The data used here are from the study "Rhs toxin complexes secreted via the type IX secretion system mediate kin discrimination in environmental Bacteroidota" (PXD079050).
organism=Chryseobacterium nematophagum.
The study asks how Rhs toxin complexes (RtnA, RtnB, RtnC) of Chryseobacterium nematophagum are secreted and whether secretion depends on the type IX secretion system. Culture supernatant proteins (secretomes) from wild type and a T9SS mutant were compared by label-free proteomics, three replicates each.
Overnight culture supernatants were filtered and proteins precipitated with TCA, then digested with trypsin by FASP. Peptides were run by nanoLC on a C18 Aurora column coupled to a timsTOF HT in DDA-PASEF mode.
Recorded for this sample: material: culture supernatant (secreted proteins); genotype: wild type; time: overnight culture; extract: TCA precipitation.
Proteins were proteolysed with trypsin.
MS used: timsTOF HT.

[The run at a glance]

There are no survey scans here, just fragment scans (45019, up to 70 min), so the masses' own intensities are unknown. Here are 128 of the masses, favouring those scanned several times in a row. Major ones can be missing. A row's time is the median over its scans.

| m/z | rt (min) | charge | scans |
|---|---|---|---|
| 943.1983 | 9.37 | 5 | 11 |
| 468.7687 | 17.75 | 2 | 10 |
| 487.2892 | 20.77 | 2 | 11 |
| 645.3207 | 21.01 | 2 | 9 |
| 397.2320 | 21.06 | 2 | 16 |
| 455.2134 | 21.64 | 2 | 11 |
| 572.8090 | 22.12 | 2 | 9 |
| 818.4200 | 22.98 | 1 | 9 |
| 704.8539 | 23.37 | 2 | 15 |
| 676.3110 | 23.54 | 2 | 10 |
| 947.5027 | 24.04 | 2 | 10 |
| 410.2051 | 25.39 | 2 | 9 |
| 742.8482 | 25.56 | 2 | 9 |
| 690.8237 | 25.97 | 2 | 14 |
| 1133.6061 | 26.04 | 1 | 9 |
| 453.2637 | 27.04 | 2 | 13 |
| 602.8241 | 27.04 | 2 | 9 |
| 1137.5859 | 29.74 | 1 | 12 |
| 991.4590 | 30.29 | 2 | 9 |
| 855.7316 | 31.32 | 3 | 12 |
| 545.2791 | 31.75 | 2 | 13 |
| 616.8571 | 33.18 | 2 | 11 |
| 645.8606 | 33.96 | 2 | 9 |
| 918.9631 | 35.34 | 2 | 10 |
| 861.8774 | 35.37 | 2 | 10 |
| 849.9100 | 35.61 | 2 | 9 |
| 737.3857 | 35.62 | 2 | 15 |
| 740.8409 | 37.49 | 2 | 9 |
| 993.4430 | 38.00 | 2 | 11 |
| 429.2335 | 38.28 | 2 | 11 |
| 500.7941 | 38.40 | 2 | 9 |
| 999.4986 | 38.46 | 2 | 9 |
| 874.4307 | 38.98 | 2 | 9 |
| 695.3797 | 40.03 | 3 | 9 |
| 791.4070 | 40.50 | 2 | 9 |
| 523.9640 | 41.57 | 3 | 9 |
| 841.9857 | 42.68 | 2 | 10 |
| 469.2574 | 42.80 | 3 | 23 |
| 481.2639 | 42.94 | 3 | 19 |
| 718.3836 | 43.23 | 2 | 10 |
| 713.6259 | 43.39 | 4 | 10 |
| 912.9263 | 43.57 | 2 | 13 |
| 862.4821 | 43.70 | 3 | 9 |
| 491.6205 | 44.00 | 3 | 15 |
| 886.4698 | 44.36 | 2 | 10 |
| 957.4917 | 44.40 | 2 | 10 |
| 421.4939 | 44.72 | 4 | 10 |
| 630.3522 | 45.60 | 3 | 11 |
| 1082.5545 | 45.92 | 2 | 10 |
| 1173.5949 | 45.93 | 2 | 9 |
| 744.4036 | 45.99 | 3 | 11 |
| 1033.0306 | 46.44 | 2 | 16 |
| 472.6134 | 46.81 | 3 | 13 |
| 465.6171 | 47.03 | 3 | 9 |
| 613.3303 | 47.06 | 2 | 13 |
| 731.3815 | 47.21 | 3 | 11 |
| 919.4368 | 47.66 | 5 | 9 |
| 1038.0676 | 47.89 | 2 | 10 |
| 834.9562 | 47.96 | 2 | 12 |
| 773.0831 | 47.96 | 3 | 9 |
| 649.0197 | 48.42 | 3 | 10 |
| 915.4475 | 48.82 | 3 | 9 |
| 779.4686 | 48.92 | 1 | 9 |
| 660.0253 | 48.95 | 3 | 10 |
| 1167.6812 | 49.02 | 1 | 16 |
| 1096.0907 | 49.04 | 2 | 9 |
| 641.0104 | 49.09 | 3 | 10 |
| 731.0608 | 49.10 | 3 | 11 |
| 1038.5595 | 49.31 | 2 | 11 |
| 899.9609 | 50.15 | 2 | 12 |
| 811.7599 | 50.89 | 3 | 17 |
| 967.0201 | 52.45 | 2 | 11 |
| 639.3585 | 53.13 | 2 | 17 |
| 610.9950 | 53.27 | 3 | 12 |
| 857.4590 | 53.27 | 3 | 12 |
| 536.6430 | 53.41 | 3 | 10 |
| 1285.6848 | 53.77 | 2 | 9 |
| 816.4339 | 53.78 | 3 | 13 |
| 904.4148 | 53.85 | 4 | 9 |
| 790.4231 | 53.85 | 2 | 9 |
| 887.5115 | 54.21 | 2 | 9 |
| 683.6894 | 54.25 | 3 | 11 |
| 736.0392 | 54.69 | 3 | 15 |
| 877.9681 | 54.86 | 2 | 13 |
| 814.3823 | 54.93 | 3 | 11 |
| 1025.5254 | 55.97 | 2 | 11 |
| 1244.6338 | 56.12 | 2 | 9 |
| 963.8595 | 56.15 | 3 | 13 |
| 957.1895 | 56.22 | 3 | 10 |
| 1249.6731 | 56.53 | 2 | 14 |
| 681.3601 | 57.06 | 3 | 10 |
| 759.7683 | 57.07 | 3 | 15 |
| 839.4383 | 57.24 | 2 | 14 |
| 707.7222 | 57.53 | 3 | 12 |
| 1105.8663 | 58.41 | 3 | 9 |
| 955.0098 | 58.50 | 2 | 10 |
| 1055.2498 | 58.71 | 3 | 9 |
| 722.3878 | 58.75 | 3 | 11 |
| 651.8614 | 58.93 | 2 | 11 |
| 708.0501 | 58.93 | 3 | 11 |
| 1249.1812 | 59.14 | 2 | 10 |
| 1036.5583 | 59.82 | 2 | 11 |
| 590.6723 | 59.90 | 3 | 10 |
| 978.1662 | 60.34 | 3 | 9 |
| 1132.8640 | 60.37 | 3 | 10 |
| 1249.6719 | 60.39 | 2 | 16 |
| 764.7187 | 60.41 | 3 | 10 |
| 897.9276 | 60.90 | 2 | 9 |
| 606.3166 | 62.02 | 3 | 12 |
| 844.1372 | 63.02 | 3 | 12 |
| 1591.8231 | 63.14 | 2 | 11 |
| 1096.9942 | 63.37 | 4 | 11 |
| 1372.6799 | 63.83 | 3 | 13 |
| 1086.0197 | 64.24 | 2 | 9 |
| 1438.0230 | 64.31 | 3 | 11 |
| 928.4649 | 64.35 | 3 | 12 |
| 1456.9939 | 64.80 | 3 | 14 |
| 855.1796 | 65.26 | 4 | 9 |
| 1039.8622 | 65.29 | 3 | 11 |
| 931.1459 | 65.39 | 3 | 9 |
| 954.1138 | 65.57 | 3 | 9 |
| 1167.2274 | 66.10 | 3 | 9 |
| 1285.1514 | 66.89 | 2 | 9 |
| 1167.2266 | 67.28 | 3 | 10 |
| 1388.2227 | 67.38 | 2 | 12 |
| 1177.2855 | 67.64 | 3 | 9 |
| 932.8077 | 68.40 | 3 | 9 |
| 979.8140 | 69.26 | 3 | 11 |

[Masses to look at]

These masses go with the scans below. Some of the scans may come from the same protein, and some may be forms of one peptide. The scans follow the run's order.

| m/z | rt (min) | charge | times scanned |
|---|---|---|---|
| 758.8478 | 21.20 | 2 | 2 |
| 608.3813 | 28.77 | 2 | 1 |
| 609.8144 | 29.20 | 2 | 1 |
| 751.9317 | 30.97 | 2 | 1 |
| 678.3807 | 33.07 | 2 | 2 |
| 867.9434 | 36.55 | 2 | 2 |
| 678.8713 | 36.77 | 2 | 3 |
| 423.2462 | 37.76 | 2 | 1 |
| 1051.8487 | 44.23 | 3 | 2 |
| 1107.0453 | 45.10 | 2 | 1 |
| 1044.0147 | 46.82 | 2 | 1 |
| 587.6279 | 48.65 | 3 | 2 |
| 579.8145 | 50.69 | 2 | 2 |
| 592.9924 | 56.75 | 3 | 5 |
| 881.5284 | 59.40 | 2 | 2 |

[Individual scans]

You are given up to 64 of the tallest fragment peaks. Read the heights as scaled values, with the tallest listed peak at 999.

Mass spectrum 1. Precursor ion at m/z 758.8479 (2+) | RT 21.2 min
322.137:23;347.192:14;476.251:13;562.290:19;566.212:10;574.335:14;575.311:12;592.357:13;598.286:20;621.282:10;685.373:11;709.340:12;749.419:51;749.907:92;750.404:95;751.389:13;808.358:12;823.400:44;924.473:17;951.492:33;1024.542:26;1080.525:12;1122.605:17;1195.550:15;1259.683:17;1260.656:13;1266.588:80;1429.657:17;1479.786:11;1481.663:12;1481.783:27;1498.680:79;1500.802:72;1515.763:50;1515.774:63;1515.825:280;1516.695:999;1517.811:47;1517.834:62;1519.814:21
Explained peaks:
- 347.192: y3
- 562.290: y5
- 709.340: y6
- 823.400: y7
- 951.492: y8
- 476.251: y8 2+
- 1080.525: y9
- 1195.550: y10
- 598.286: y10 2+
- 1266.588: y11
- 1429.657: y12
- 322.137: b3
- 566.212: b5
- 808.358: b7
- 621.282: b11 2+
- 1516.695: precursor
Putative peptide: SYADEKNFSQAEK (confidence 90%)
From: Outer membrane protein assembly factor BamD (bamD, A0A3M7TGE9)

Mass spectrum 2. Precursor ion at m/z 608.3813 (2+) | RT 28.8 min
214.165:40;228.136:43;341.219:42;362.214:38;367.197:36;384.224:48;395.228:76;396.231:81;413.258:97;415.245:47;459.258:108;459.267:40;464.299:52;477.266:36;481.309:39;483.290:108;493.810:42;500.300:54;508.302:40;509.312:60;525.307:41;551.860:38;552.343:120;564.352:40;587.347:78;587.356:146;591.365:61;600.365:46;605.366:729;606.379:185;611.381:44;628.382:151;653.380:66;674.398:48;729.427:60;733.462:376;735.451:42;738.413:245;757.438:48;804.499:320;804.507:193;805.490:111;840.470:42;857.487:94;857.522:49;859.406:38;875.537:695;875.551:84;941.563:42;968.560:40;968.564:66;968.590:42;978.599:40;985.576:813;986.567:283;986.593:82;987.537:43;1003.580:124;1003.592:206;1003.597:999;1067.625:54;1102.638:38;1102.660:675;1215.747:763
Explained peaks:
- 395.228: y3
- 605.366: y5
- 733.462: y6
- 804.499: y7
- 875.537: y8
- 1003.592: y9
- 1102.660: y10
- 341.219: b3
- 483.290: b5
- 611.381: b6
- 968.590: b9
- 587.356: y5-H2O
- 857.522: y8-H2O
- 985.576: y9-H2O
- 986.567: y9-NH3
- 1215.747: precursor
- 228.136: VQ internal
- 459.258: PLFT internal
Putative peptide: IVQAAKPLFTK (confidence 99%)
From: Outer membrane protein assembly factor BamD (bamD, A0A3M7TGE9)

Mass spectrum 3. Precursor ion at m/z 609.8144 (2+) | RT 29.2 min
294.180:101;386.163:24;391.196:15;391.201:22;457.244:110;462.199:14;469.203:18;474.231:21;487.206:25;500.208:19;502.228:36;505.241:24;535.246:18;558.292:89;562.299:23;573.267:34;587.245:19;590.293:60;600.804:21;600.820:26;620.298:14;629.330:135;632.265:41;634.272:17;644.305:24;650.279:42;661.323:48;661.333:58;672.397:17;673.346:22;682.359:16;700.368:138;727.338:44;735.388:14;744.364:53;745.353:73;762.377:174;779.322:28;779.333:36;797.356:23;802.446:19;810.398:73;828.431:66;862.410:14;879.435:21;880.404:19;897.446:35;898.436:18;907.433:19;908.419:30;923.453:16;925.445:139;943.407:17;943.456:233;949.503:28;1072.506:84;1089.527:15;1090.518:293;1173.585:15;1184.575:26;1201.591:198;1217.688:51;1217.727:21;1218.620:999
Explained peaks:
- 294.180: y2
- 457.244: y3
- 558.292: y4
- 629.330: y5
- 700.368: y6
- 828.431: y7
- 943.456: y8
- 1090.518: y9
- 391.196: b3
- 590.293: b5
- 661.333: b6
- 762.377: b7
- 925.445: b8
- 1072.506: b9
- 682.359: y6-H2O
- 502.228: b4-NH3
- 573.267: b5-NH3
- 644.305: b6-NH3
- 744.364: b7-H2O
- 745.353: b7-NH3
- 907.433: b8-H2O
- 908.419: b8-NH3
- 562.299: a5
- 897.446: a8
- 600.804: precursor-H2O 2+
- 1218.620: precursor
- 462.199: FDQA internal
Putative peptide: KFDQAATYFK (confidence 99%)
From: Outer membrane protein assembly factor BamD (bamD, A0A3M7TGE9)

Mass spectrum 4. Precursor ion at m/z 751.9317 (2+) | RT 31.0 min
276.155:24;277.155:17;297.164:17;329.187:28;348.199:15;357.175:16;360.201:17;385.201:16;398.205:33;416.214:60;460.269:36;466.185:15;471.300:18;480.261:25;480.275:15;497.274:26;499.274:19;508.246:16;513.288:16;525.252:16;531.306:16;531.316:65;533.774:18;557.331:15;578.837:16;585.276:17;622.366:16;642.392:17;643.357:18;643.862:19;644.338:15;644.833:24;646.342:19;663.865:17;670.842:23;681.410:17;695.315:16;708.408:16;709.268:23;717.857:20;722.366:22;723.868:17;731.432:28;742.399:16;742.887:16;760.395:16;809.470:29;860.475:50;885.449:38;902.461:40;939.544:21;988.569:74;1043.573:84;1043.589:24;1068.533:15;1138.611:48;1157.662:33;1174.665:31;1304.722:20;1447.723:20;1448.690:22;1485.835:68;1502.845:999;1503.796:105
Explained peaks:
- 276.155: y2
- 460.269: y4
- 531.316: y5
- 731.432: y7
- 860.475: y8
- 988.569: y9
- 1174.665: y11
- 708.408: y13 2+
- 329.187: b3
- 416.214: b4
- 1043.573: b10
- 578.837: b11 2+
- 643.357: y12-NH3 2+
- 398.205: b4-H2O
- 497.274: b5-H2O
- 513.288: b10-H2O 2+
- 1502.845: precursor
- 643.862: y12-NH3 2+ iso1
Putative peptide: SIQSVKESIAIAEK (confidence 99%)
From: Tetratricopeptide repeat protein (D1632_03325, A0A3M7LE56)

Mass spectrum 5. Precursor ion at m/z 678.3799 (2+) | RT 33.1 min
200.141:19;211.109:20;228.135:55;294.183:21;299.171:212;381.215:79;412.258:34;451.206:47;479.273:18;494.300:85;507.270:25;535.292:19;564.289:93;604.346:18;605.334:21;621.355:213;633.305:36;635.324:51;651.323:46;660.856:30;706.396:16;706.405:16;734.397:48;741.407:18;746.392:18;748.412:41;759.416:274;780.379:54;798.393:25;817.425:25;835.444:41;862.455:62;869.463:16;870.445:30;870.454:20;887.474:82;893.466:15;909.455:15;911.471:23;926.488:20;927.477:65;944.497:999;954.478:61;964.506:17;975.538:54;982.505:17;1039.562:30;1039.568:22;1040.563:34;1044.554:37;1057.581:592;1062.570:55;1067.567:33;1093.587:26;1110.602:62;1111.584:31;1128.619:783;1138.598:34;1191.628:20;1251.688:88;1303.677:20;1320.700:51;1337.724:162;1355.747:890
Explained peaks:
- 294.183: y2
- 381.215: y3
- 494.300: y4
- 759.416: y6
- 887.474: y7
- 944.497: y8
- 1057.581: y9
- 1128.619: y10
- 621.355: y11 2+
- 228.135: b2
- 299.171: b3
- 412.258: b4
- 734.397: b7
- 862.455: b8
- 975.538: b9
- 1062.570: b10
- 604.346: y5-H2O
- 741.407: y6-H2O
- 869.463: y7-H2O
- 870.445: y7-NH3
- 926.488: y8-H2O
- 927.477: y8-NH3
- 1039.568: y9-H2O
- 1040.563: y9-NH3
- 1110.602: y10-H2O
- 1111.584: y10-NH3
- 211.109: b2-NH3
- 479.273: b9-H2O 2+
- 1044.554: b10-H2O
- 1191.628: b11-H2O
- 200.141: a2
- 706.405: a7
- 1355.747: precursor
- 451.206: GQHQ internal
- 507.270: QHQL internal
Putative peptide: NLAIGQHQLSFK (confidence 99%)
From: Gingipain domain-containing protein (D1632_07895, A0A3M7L9W7)

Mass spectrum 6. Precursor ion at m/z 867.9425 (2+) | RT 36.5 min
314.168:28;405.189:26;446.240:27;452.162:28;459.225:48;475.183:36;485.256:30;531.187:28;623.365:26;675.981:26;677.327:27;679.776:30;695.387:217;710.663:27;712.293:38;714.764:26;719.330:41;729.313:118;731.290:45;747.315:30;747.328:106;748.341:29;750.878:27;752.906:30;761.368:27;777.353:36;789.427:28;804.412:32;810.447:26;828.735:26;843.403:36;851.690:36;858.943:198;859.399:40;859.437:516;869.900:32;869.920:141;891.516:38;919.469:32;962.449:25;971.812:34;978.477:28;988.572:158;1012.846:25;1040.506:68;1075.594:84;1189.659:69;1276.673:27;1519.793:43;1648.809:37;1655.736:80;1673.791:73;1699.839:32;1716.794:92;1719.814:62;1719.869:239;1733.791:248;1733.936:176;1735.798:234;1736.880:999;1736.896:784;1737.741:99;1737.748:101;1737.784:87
Explained peaks:
- 485.256: y3
- 695.387: y5
- 891.516: y7
- 988.572: y8
- 1075.594: y9
- 1189.659: y10
- 1276.673: y11
- 1519.793: y13
- 459.225: b4
- 747.328: b7
- 1040.506: b10
- 729.313: b7-H2O
- 719.330: a7
- 858.943: precursor-H2O 2+
- 859.437: precursor-NH3 2+
Putative peptide: QSDKSNSPPVPIFYR (confidence 99%)
From: Uncharacterized protein (D1632_07225, A0A3M7LBJ9)

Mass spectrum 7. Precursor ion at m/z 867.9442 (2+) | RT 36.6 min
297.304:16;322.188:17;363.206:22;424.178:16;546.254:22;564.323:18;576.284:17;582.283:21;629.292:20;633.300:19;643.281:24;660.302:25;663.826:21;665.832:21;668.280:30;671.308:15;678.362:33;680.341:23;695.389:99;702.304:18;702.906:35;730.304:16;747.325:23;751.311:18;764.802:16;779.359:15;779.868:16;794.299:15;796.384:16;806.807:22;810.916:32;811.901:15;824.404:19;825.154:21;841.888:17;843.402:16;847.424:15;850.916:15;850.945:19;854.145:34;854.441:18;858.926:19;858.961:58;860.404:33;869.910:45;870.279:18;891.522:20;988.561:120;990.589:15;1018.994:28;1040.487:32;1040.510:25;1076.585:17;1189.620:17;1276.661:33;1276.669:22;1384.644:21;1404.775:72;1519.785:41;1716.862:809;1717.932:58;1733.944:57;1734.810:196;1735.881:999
The same precursor as scan 6 and at about the same time. Recurring here: scan 6's b7, b10, y5, y7, y8, y11 and y13.
Explained peaks:
- 695.389: y5
- 891.522: y7
- 988.561: y8
- 1189.620: y10
- 1276.669: y11
- 1404.775: y12
- 1519.785: y13
- 546.254: b5
- 660.302: b6
- 747.325: b7
- 1040.510: b10
- 678.362: y5-NH3
- 730.304: b7-NH3
- 858.926: precursor-H2O 2+
Putative peptide: QSDKSNSPPVPIFYR (confidence 99%)
From: Uncharacterized protein (D1632_07225, A0A3M7LBJ9)

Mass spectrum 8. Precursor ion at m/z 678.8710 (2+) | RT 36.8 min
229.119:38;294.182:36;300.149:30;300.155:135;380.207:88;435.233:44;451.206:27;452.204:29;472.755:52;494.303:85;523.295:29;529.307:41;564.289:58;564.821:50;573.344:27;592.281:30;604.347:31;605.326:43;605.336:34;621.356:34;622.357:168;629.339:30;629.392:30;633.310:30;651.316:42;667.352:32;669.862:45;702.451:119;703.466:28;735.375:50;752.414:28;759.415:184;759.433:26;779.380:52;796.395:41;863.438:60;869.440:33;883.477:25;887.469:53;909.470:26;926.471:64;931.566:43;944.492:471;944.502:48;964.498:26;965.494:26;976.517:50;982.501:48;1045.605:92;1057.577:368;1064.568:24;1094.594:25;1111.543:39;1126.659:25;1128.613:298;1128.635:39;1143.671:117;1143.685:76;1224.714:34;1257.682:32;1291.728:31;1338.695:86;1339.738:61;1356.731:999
Against scan 5, this peptide measures about 0.98 Da heavier. Recurring here: scan 5's y2, y4, y6, y7, y8, y9, y10 and y11 2+. Shifted by that mass: scan 5's b2 to 229.119, b3 to 300.155, b7 to 735.375, b8 to 863.438, b9 to 976.517.
Explained peaks:
- 294.182: y2
- 494.303: y4
- 622.357: y5
- 759.415: y6
- 380.207: y6 2+
- 887.469: y7
- 944.492: y8
- 472.755: y8 2+
- 1057.577: y9
- 1128.613: y10
- 564.821: y10 2+
- 621.356: y11 2+
- 229.119: b2
- 300.155: b3
- 735.375: b7
- 863.438: b8
- 976.517: b9
- 604.347: y5-H2O
- 605.326: y5-NH3
- 435.233: y7-H2O 2+
- 926.471: y8-H2O
- 669.862: precursor-H2O 2+
- 1356.731: precursor
- 451.206: GQHQ internal
Putative peptide: N[Deamidated]LAIGQHQLSFK (confidence 99%)
From: Gingipain domain-containing protein (D1632_07895, A0A3M7L9W7)

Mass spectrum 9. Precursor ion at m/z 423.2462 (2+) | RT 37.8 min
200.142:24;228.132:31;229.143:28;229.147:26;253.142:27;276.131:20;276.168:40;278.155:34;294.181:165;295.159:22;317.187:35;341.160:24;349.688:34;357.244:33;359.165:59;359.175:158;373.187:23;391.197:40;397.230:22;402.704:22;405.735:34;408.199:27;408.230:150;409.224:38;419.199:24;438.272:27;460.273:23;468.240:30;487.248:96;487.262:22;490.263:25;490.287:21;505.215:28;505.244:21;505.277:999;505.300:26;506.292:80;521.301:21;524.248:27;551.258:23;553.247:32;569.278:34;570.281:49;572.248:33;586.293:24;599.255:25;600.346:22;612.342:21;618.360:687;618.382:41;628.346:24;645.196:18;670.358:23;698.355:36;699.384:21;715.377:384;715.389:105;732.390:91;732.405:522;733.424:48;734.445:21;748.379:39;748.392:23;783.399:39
Explained peaks:
- 294.181: y2
- 408.230: y3
- 505.277: y4
- 253.142: y4 2+
- 618.360: y5
- 732.405: y6
- 228.132: b2
- 438.272: b4
- 699.384: b6
- 391.197: y3-NH3
- 715.377: y6-NH3
- 200.142: a2
Putative peptide: LNLPNFK (confidence 99%)
From: Gingipain domain-containing protein (D1632_07895, A0A3M7L9W7)

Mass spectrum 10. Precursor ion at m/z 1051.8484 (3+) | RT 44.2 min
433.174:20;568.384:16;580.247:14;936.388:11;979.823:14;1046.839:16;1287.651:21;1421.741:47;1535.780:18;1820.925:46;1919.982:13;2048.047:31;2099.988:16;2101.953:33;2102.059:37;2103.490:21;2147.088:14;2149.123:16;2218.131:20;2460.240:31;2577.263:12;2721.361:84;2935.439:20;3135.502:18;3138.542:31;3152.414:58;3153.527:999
Explained peaks:
- 568.384: y5
- 1421.741: y13
- 1535.780: y14
- 1820.925: y17
- 1919.982: y18
- 2048.047: y19
- 2147.088: y20
- 2218.131: y21
- 2460.240: y23
- 1287.651: y24 2+
- 2721.361: y25
- 2935.439: y27
- 433.174: b4
- 580.247: b5
- 936.388: b8
- 3153.527: precursor
Putative peptide: SMDVFNNQAVQVGDINPNGLNDNEPPKVK (confidence 90%)
From: Gingipain domain-containing protein (D1632_07895, A0A3M7L9W7)

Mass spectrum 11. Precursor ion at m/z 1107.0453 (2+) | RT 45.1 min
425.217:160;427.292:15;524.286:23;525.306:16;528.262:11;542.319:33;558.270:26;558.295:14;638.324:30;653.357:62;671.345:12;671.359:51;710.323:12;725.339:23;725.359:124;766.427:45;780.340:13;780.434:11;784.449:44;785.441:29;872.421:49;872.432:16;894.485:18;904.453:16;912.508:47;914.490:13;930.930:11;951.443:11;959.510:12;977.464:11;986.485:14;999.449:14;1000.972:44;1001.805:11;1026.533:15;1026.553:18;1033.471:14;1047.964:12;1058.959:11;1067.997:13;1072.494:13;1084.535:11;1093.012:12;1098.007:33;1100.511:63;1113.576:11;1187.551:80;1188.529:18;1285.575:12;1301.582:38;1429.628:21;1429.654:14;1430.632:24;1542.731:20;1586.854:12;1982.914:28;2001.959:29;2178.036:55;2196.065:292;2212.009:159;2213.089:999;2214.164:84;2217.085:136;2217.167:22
Explained peaks:
- 425.217: y3
- 524.286: y4
- 638.324: y5
- 725.359: y6
- 872.421: y7
- 986.485: y8
- 1100.511: y9
- 1187.551: y10
- 1301.582: y11
- 1429.654: y12
- 1542.731: y13
- 1000.972: y17 2+
- 427.292: b4
- 542.319: b5
- 671.359: b6
- 784.449: b7
- 912.508: b8
- 1026.553: b9
- 1113.576: b10
- 1982.914: y17-H2O
- 653.357: b6-H2O
- 766.427: b7-H2O
- 894.485: b8-H2O
- 2213.089: precursor
Putative peptide: VLTIDEIQNSNNFSNVYSR (confidence 99%)
From: Gingipain domain-containing protein (D1632_07895, A0A3M7L9W7)

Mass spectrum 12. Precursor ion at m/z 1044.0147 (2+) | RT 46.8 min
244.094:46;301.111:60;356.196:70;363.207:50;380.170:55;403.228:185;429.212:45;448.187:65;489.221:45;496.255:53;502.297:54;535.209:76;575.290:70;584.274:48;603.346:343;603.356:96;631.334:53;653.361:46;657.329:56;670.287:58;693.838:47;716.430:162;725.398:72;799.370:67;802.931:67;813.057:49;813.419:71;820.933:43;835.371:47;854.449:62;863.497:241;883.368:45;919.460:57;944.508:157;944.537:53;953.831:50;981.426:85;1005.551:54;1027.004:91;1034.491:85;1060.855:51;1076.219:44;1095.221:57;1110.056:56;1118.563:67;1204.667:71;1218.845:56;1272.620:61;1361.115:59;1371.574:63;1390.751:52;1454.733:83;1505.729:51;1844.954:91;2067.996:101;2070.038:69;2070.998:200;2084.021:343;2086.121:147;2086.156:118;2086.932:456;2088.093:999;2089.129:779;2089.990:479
Explained peaks:
- 403.228: y3
- 502.297: y4
- 603.346: y5
- 716.430: y6
- 863.497: y7
- 1204.667: y10
- 244.094: b2
- 301.111: b3
- 448.187: b4
- 535.209: b5
- 883.368: b8
- 1371.574: b12
Putative peptide: NEGFSYGQNNIFITVQQK (confidence 99%)
From: Gingipain domain-containing protein (D1632_07895, A0A3M7L9W7)

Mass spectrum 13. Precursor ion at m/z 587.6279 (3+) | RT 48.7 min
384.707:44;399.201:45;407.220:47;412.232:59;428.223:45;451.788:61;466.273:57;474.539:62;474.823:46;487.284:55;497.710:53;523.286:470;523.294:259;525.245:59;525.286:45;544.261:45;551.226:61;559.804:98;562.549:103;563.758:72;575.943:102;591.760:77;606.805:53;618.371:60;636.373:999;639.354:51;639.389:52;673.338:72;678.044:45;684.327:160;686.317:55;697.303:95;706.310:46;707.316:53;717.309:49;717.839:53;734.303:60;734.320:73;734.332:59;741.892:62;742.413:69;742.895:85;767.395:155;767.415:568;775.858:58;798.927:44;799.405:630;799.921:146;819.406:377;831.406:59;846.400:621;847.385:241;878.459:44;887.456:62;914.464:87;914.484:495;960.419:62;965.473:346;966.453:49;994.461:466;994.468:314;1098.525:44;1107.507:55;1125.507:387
Explained peaks: no assignments
Putative peptide: unassigned

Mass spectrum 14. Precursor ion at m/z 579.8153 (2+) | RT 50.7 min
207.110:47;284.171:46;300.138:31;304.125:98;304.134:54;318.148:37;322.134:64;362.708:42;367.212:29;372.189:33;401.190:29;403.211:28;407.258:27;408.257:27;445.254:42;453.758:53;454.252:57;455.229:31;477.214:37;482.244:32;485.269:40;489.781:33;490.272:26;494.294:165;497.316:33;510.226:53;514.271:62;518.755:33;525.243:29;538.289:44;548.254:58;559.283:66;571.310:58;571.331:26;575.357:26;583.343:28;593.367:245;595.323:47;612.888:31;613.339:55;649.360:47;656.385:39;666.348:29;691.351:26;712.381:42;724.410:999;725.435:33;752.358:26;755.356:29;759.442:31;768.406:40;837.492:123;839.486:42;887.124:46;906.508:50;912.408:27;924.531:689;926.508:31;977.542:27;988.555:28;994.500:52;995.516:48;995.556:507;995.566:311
Explained peaks:
- 407.258: y3
- 494.294: y4
- 593.367: y5
- 724.410: y6
- 362.708: y6 2+
- 837.492: y7
- 924.531: y8
- 995.556: y9
- 322.134: b3
- 752.358: b7
- 575.357: y5-H2O
- 906.508: y8-H2O
- 453.758: y8-H2O 2+
- 454.252: y8-NH3 2+
- 977.542: y9-H2O
- 304.125: b3-H2O
- 548.254: b5-H2O
- 994.500: b9-H2O
- 207.110: a2
- 571.310: precursor-NH3 2+
- 300.138: MVS-H2O internal
- 318.148: MVS internal
Putative peptide: YASIMVSLFK (confidence 99%)
From: Gingipain domain-containing protein (D1632_07895, A0A3M7L9W7)

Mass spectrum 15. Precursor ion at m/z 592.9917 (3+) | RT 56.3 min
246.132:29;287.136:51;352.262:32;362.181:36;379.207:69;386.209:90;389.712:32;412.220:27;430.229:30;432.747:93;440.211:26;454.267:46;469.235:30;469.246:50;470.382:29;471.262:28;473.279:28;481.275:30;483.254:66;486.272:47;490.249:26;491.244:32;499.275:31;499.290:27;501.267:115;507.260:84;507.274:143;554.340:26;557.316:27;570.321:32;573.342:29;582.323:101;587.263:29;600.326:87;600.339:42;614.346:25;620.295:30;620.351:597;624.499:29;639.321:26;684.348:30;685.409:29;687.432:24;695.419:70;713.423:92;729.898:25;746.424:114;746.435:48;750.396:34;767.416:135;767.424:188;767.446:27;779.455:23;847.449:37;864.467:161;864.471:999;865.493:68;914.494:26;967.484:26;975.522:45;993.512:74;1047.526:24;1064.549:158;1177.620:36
Explained peaks:
- 379.207: y3
- 507.274: y4
- 620.351: y5
- 767.416: y6
- 864.471: y7
- 993.512: y8
- 1064.549: y9
- 1177.620: y10
- 430.229: b4
- 501.267: b5
- 600.339: b6
- 713.423: b7
- 362.181: y3-NH3
- 750.396: y6-NH3
- 847.449: y7-NH3
- 1047.526: y9-NH3
- 729.898: y13-NH3 2+
- 412.220: b4-H2O
- 483.254: b5-H2O
- 582.323: b6-H2O
- 695.419: b7-H2O
- 767.424: b8-NH3
- 287.136: SQA internal
- 486.272: PFLQ internal
Putative peptide: TISQAVIAEPFLQGFR (confidence 99%)
From: Gingipain domain-containing protein (D1632_07895, A0A3M7L9W7)

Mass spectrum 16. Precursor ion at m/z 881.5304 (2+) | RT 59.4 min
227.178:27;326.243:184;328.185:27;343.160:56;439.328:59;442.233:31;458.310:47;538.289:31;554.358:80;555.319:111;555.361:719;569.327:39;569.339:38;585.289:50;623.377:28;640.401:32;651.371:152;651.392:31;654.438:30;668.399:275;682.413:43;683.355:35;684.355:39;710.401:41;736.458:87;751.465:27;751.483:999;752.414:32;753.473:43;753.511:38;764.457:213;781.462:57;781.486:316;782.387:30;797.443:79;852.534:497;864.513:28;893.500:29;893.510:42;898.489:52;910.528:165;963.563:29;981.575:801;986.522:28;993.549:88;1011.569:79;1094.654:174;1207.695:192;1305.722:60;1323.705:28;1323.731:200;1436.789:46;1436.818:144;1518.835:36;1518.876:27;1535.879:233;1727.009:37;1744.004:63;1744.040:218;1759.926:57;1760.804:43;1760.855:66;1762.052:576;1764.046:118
Explained peaks:
- 458.310: y4
- 555.361: y5
- 654.438: y6
- 751.483: y7
- 852.534: y8
- 981.575: y9
- 1094.654: y10
- 1323.731: y12
- 1436.818: y13
- 1535.879: y14
- 227.178: b2
- 326.243: b3
- 439.328: b4
- 554.358: b5
- 668.399: b6
- 781.486: b7
- 910.528: b8
- 1011.569: b9
- 1207.695: b11
- 963.563: y9-H2O
- 1305.722: y12-H2O
- 710.401: y13-NH3 2+
- 651.371: b6-NH3
- 764.457: b7-NH3
- 893.500: b8-NH3
- 640.401: a6
- 1762.052: precursor
- 328.185: VID internal
- 343.160: IDN internal
- 442.233: VIDN internal
Putative peptide: LLVIDNIETPVPGLIR (confidence 99%)
From: Gingipain domain-containing protein (D1632_07895, A0A3M7L9W7)

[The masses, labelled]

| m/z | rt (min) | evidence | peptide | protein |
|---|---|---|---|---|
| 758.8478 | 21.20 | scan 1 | SYADEKNFSQAEK | bamD |
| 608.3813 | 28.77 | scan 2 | IVQAAKPLFTK | bamD |
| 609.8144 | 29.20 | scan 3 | KFDQAATYFK | bamD |
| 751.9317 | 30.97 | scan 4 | SIQSVKESIAIAEK | Tetratricopeptide repeat protein (A0A3M7LE56) |
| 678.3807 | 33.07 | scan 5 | NLAIGQHQLSFK | Gingipain domain-containing protein (A0A3M7L9W7) |
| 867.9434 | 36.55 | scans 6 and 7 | QSDKSNSPPVPIFYR | Uncharacterized protein (A0A3M7LBJ9) |
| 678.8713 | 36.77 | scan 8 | N[Deamidated]LAIGQHQLSFK | Gingipain domain-containing protein (A0A3M7L9W7) |
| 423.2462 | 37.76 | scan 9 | LNLPNFK | Gingipain domain-containing protein (A0A3M7L9W7) |
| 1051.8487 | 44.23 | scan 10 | SMDVFNNQAVQVGDINPNGLNDNEPPKVK | Gingipain domain-containing protein (A0A3M7L9W7) |
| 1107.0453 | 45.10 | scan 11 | VLTIDEIQNSNNFSNVYSR | Gingipain domain-containing protein (A0A3M7L9W7) |
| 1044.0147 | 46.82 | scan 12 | NEGFSYGQNNIFITVQQK | Gingipain domain-containing protein (A0A3M7L9W7) |
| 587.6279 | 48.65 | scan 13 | unlabelled | - |
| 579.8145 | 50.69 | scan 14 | YASIMVSLFK | Gingipain domain-containing protein (A0A3M7L9W7) |
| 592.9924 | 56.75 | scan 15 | TISQAVIAEPFLQGFR | Gingipain domain-containing protein (A0A3M7L9W7) |
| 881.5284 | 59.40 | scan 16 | LLVIDNIETPVPGLIR | Gingipain domain-containing protein (A0A3M7L9W7) |

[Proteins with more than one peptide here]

- Scans 1, 2 and 3: 3 peptides of Outer membrane protein assembly factor BamD (bamD, A0A3M7TGE9). These scans cover residues 519-528, 684-694 and 835-847 of its 987 residues.
- Scans 5, 8, 9, 10, 11, 12, 14, 15 and 16: 8 peptides of Gingipain domain-containing protein (D1632_07895, A0A3M7L9W7). These scans cover residues 39-63, 110-119, 810-828, 935-950, 1047-1075, 1161-1172 and 1241-1256 of its 1307 residues.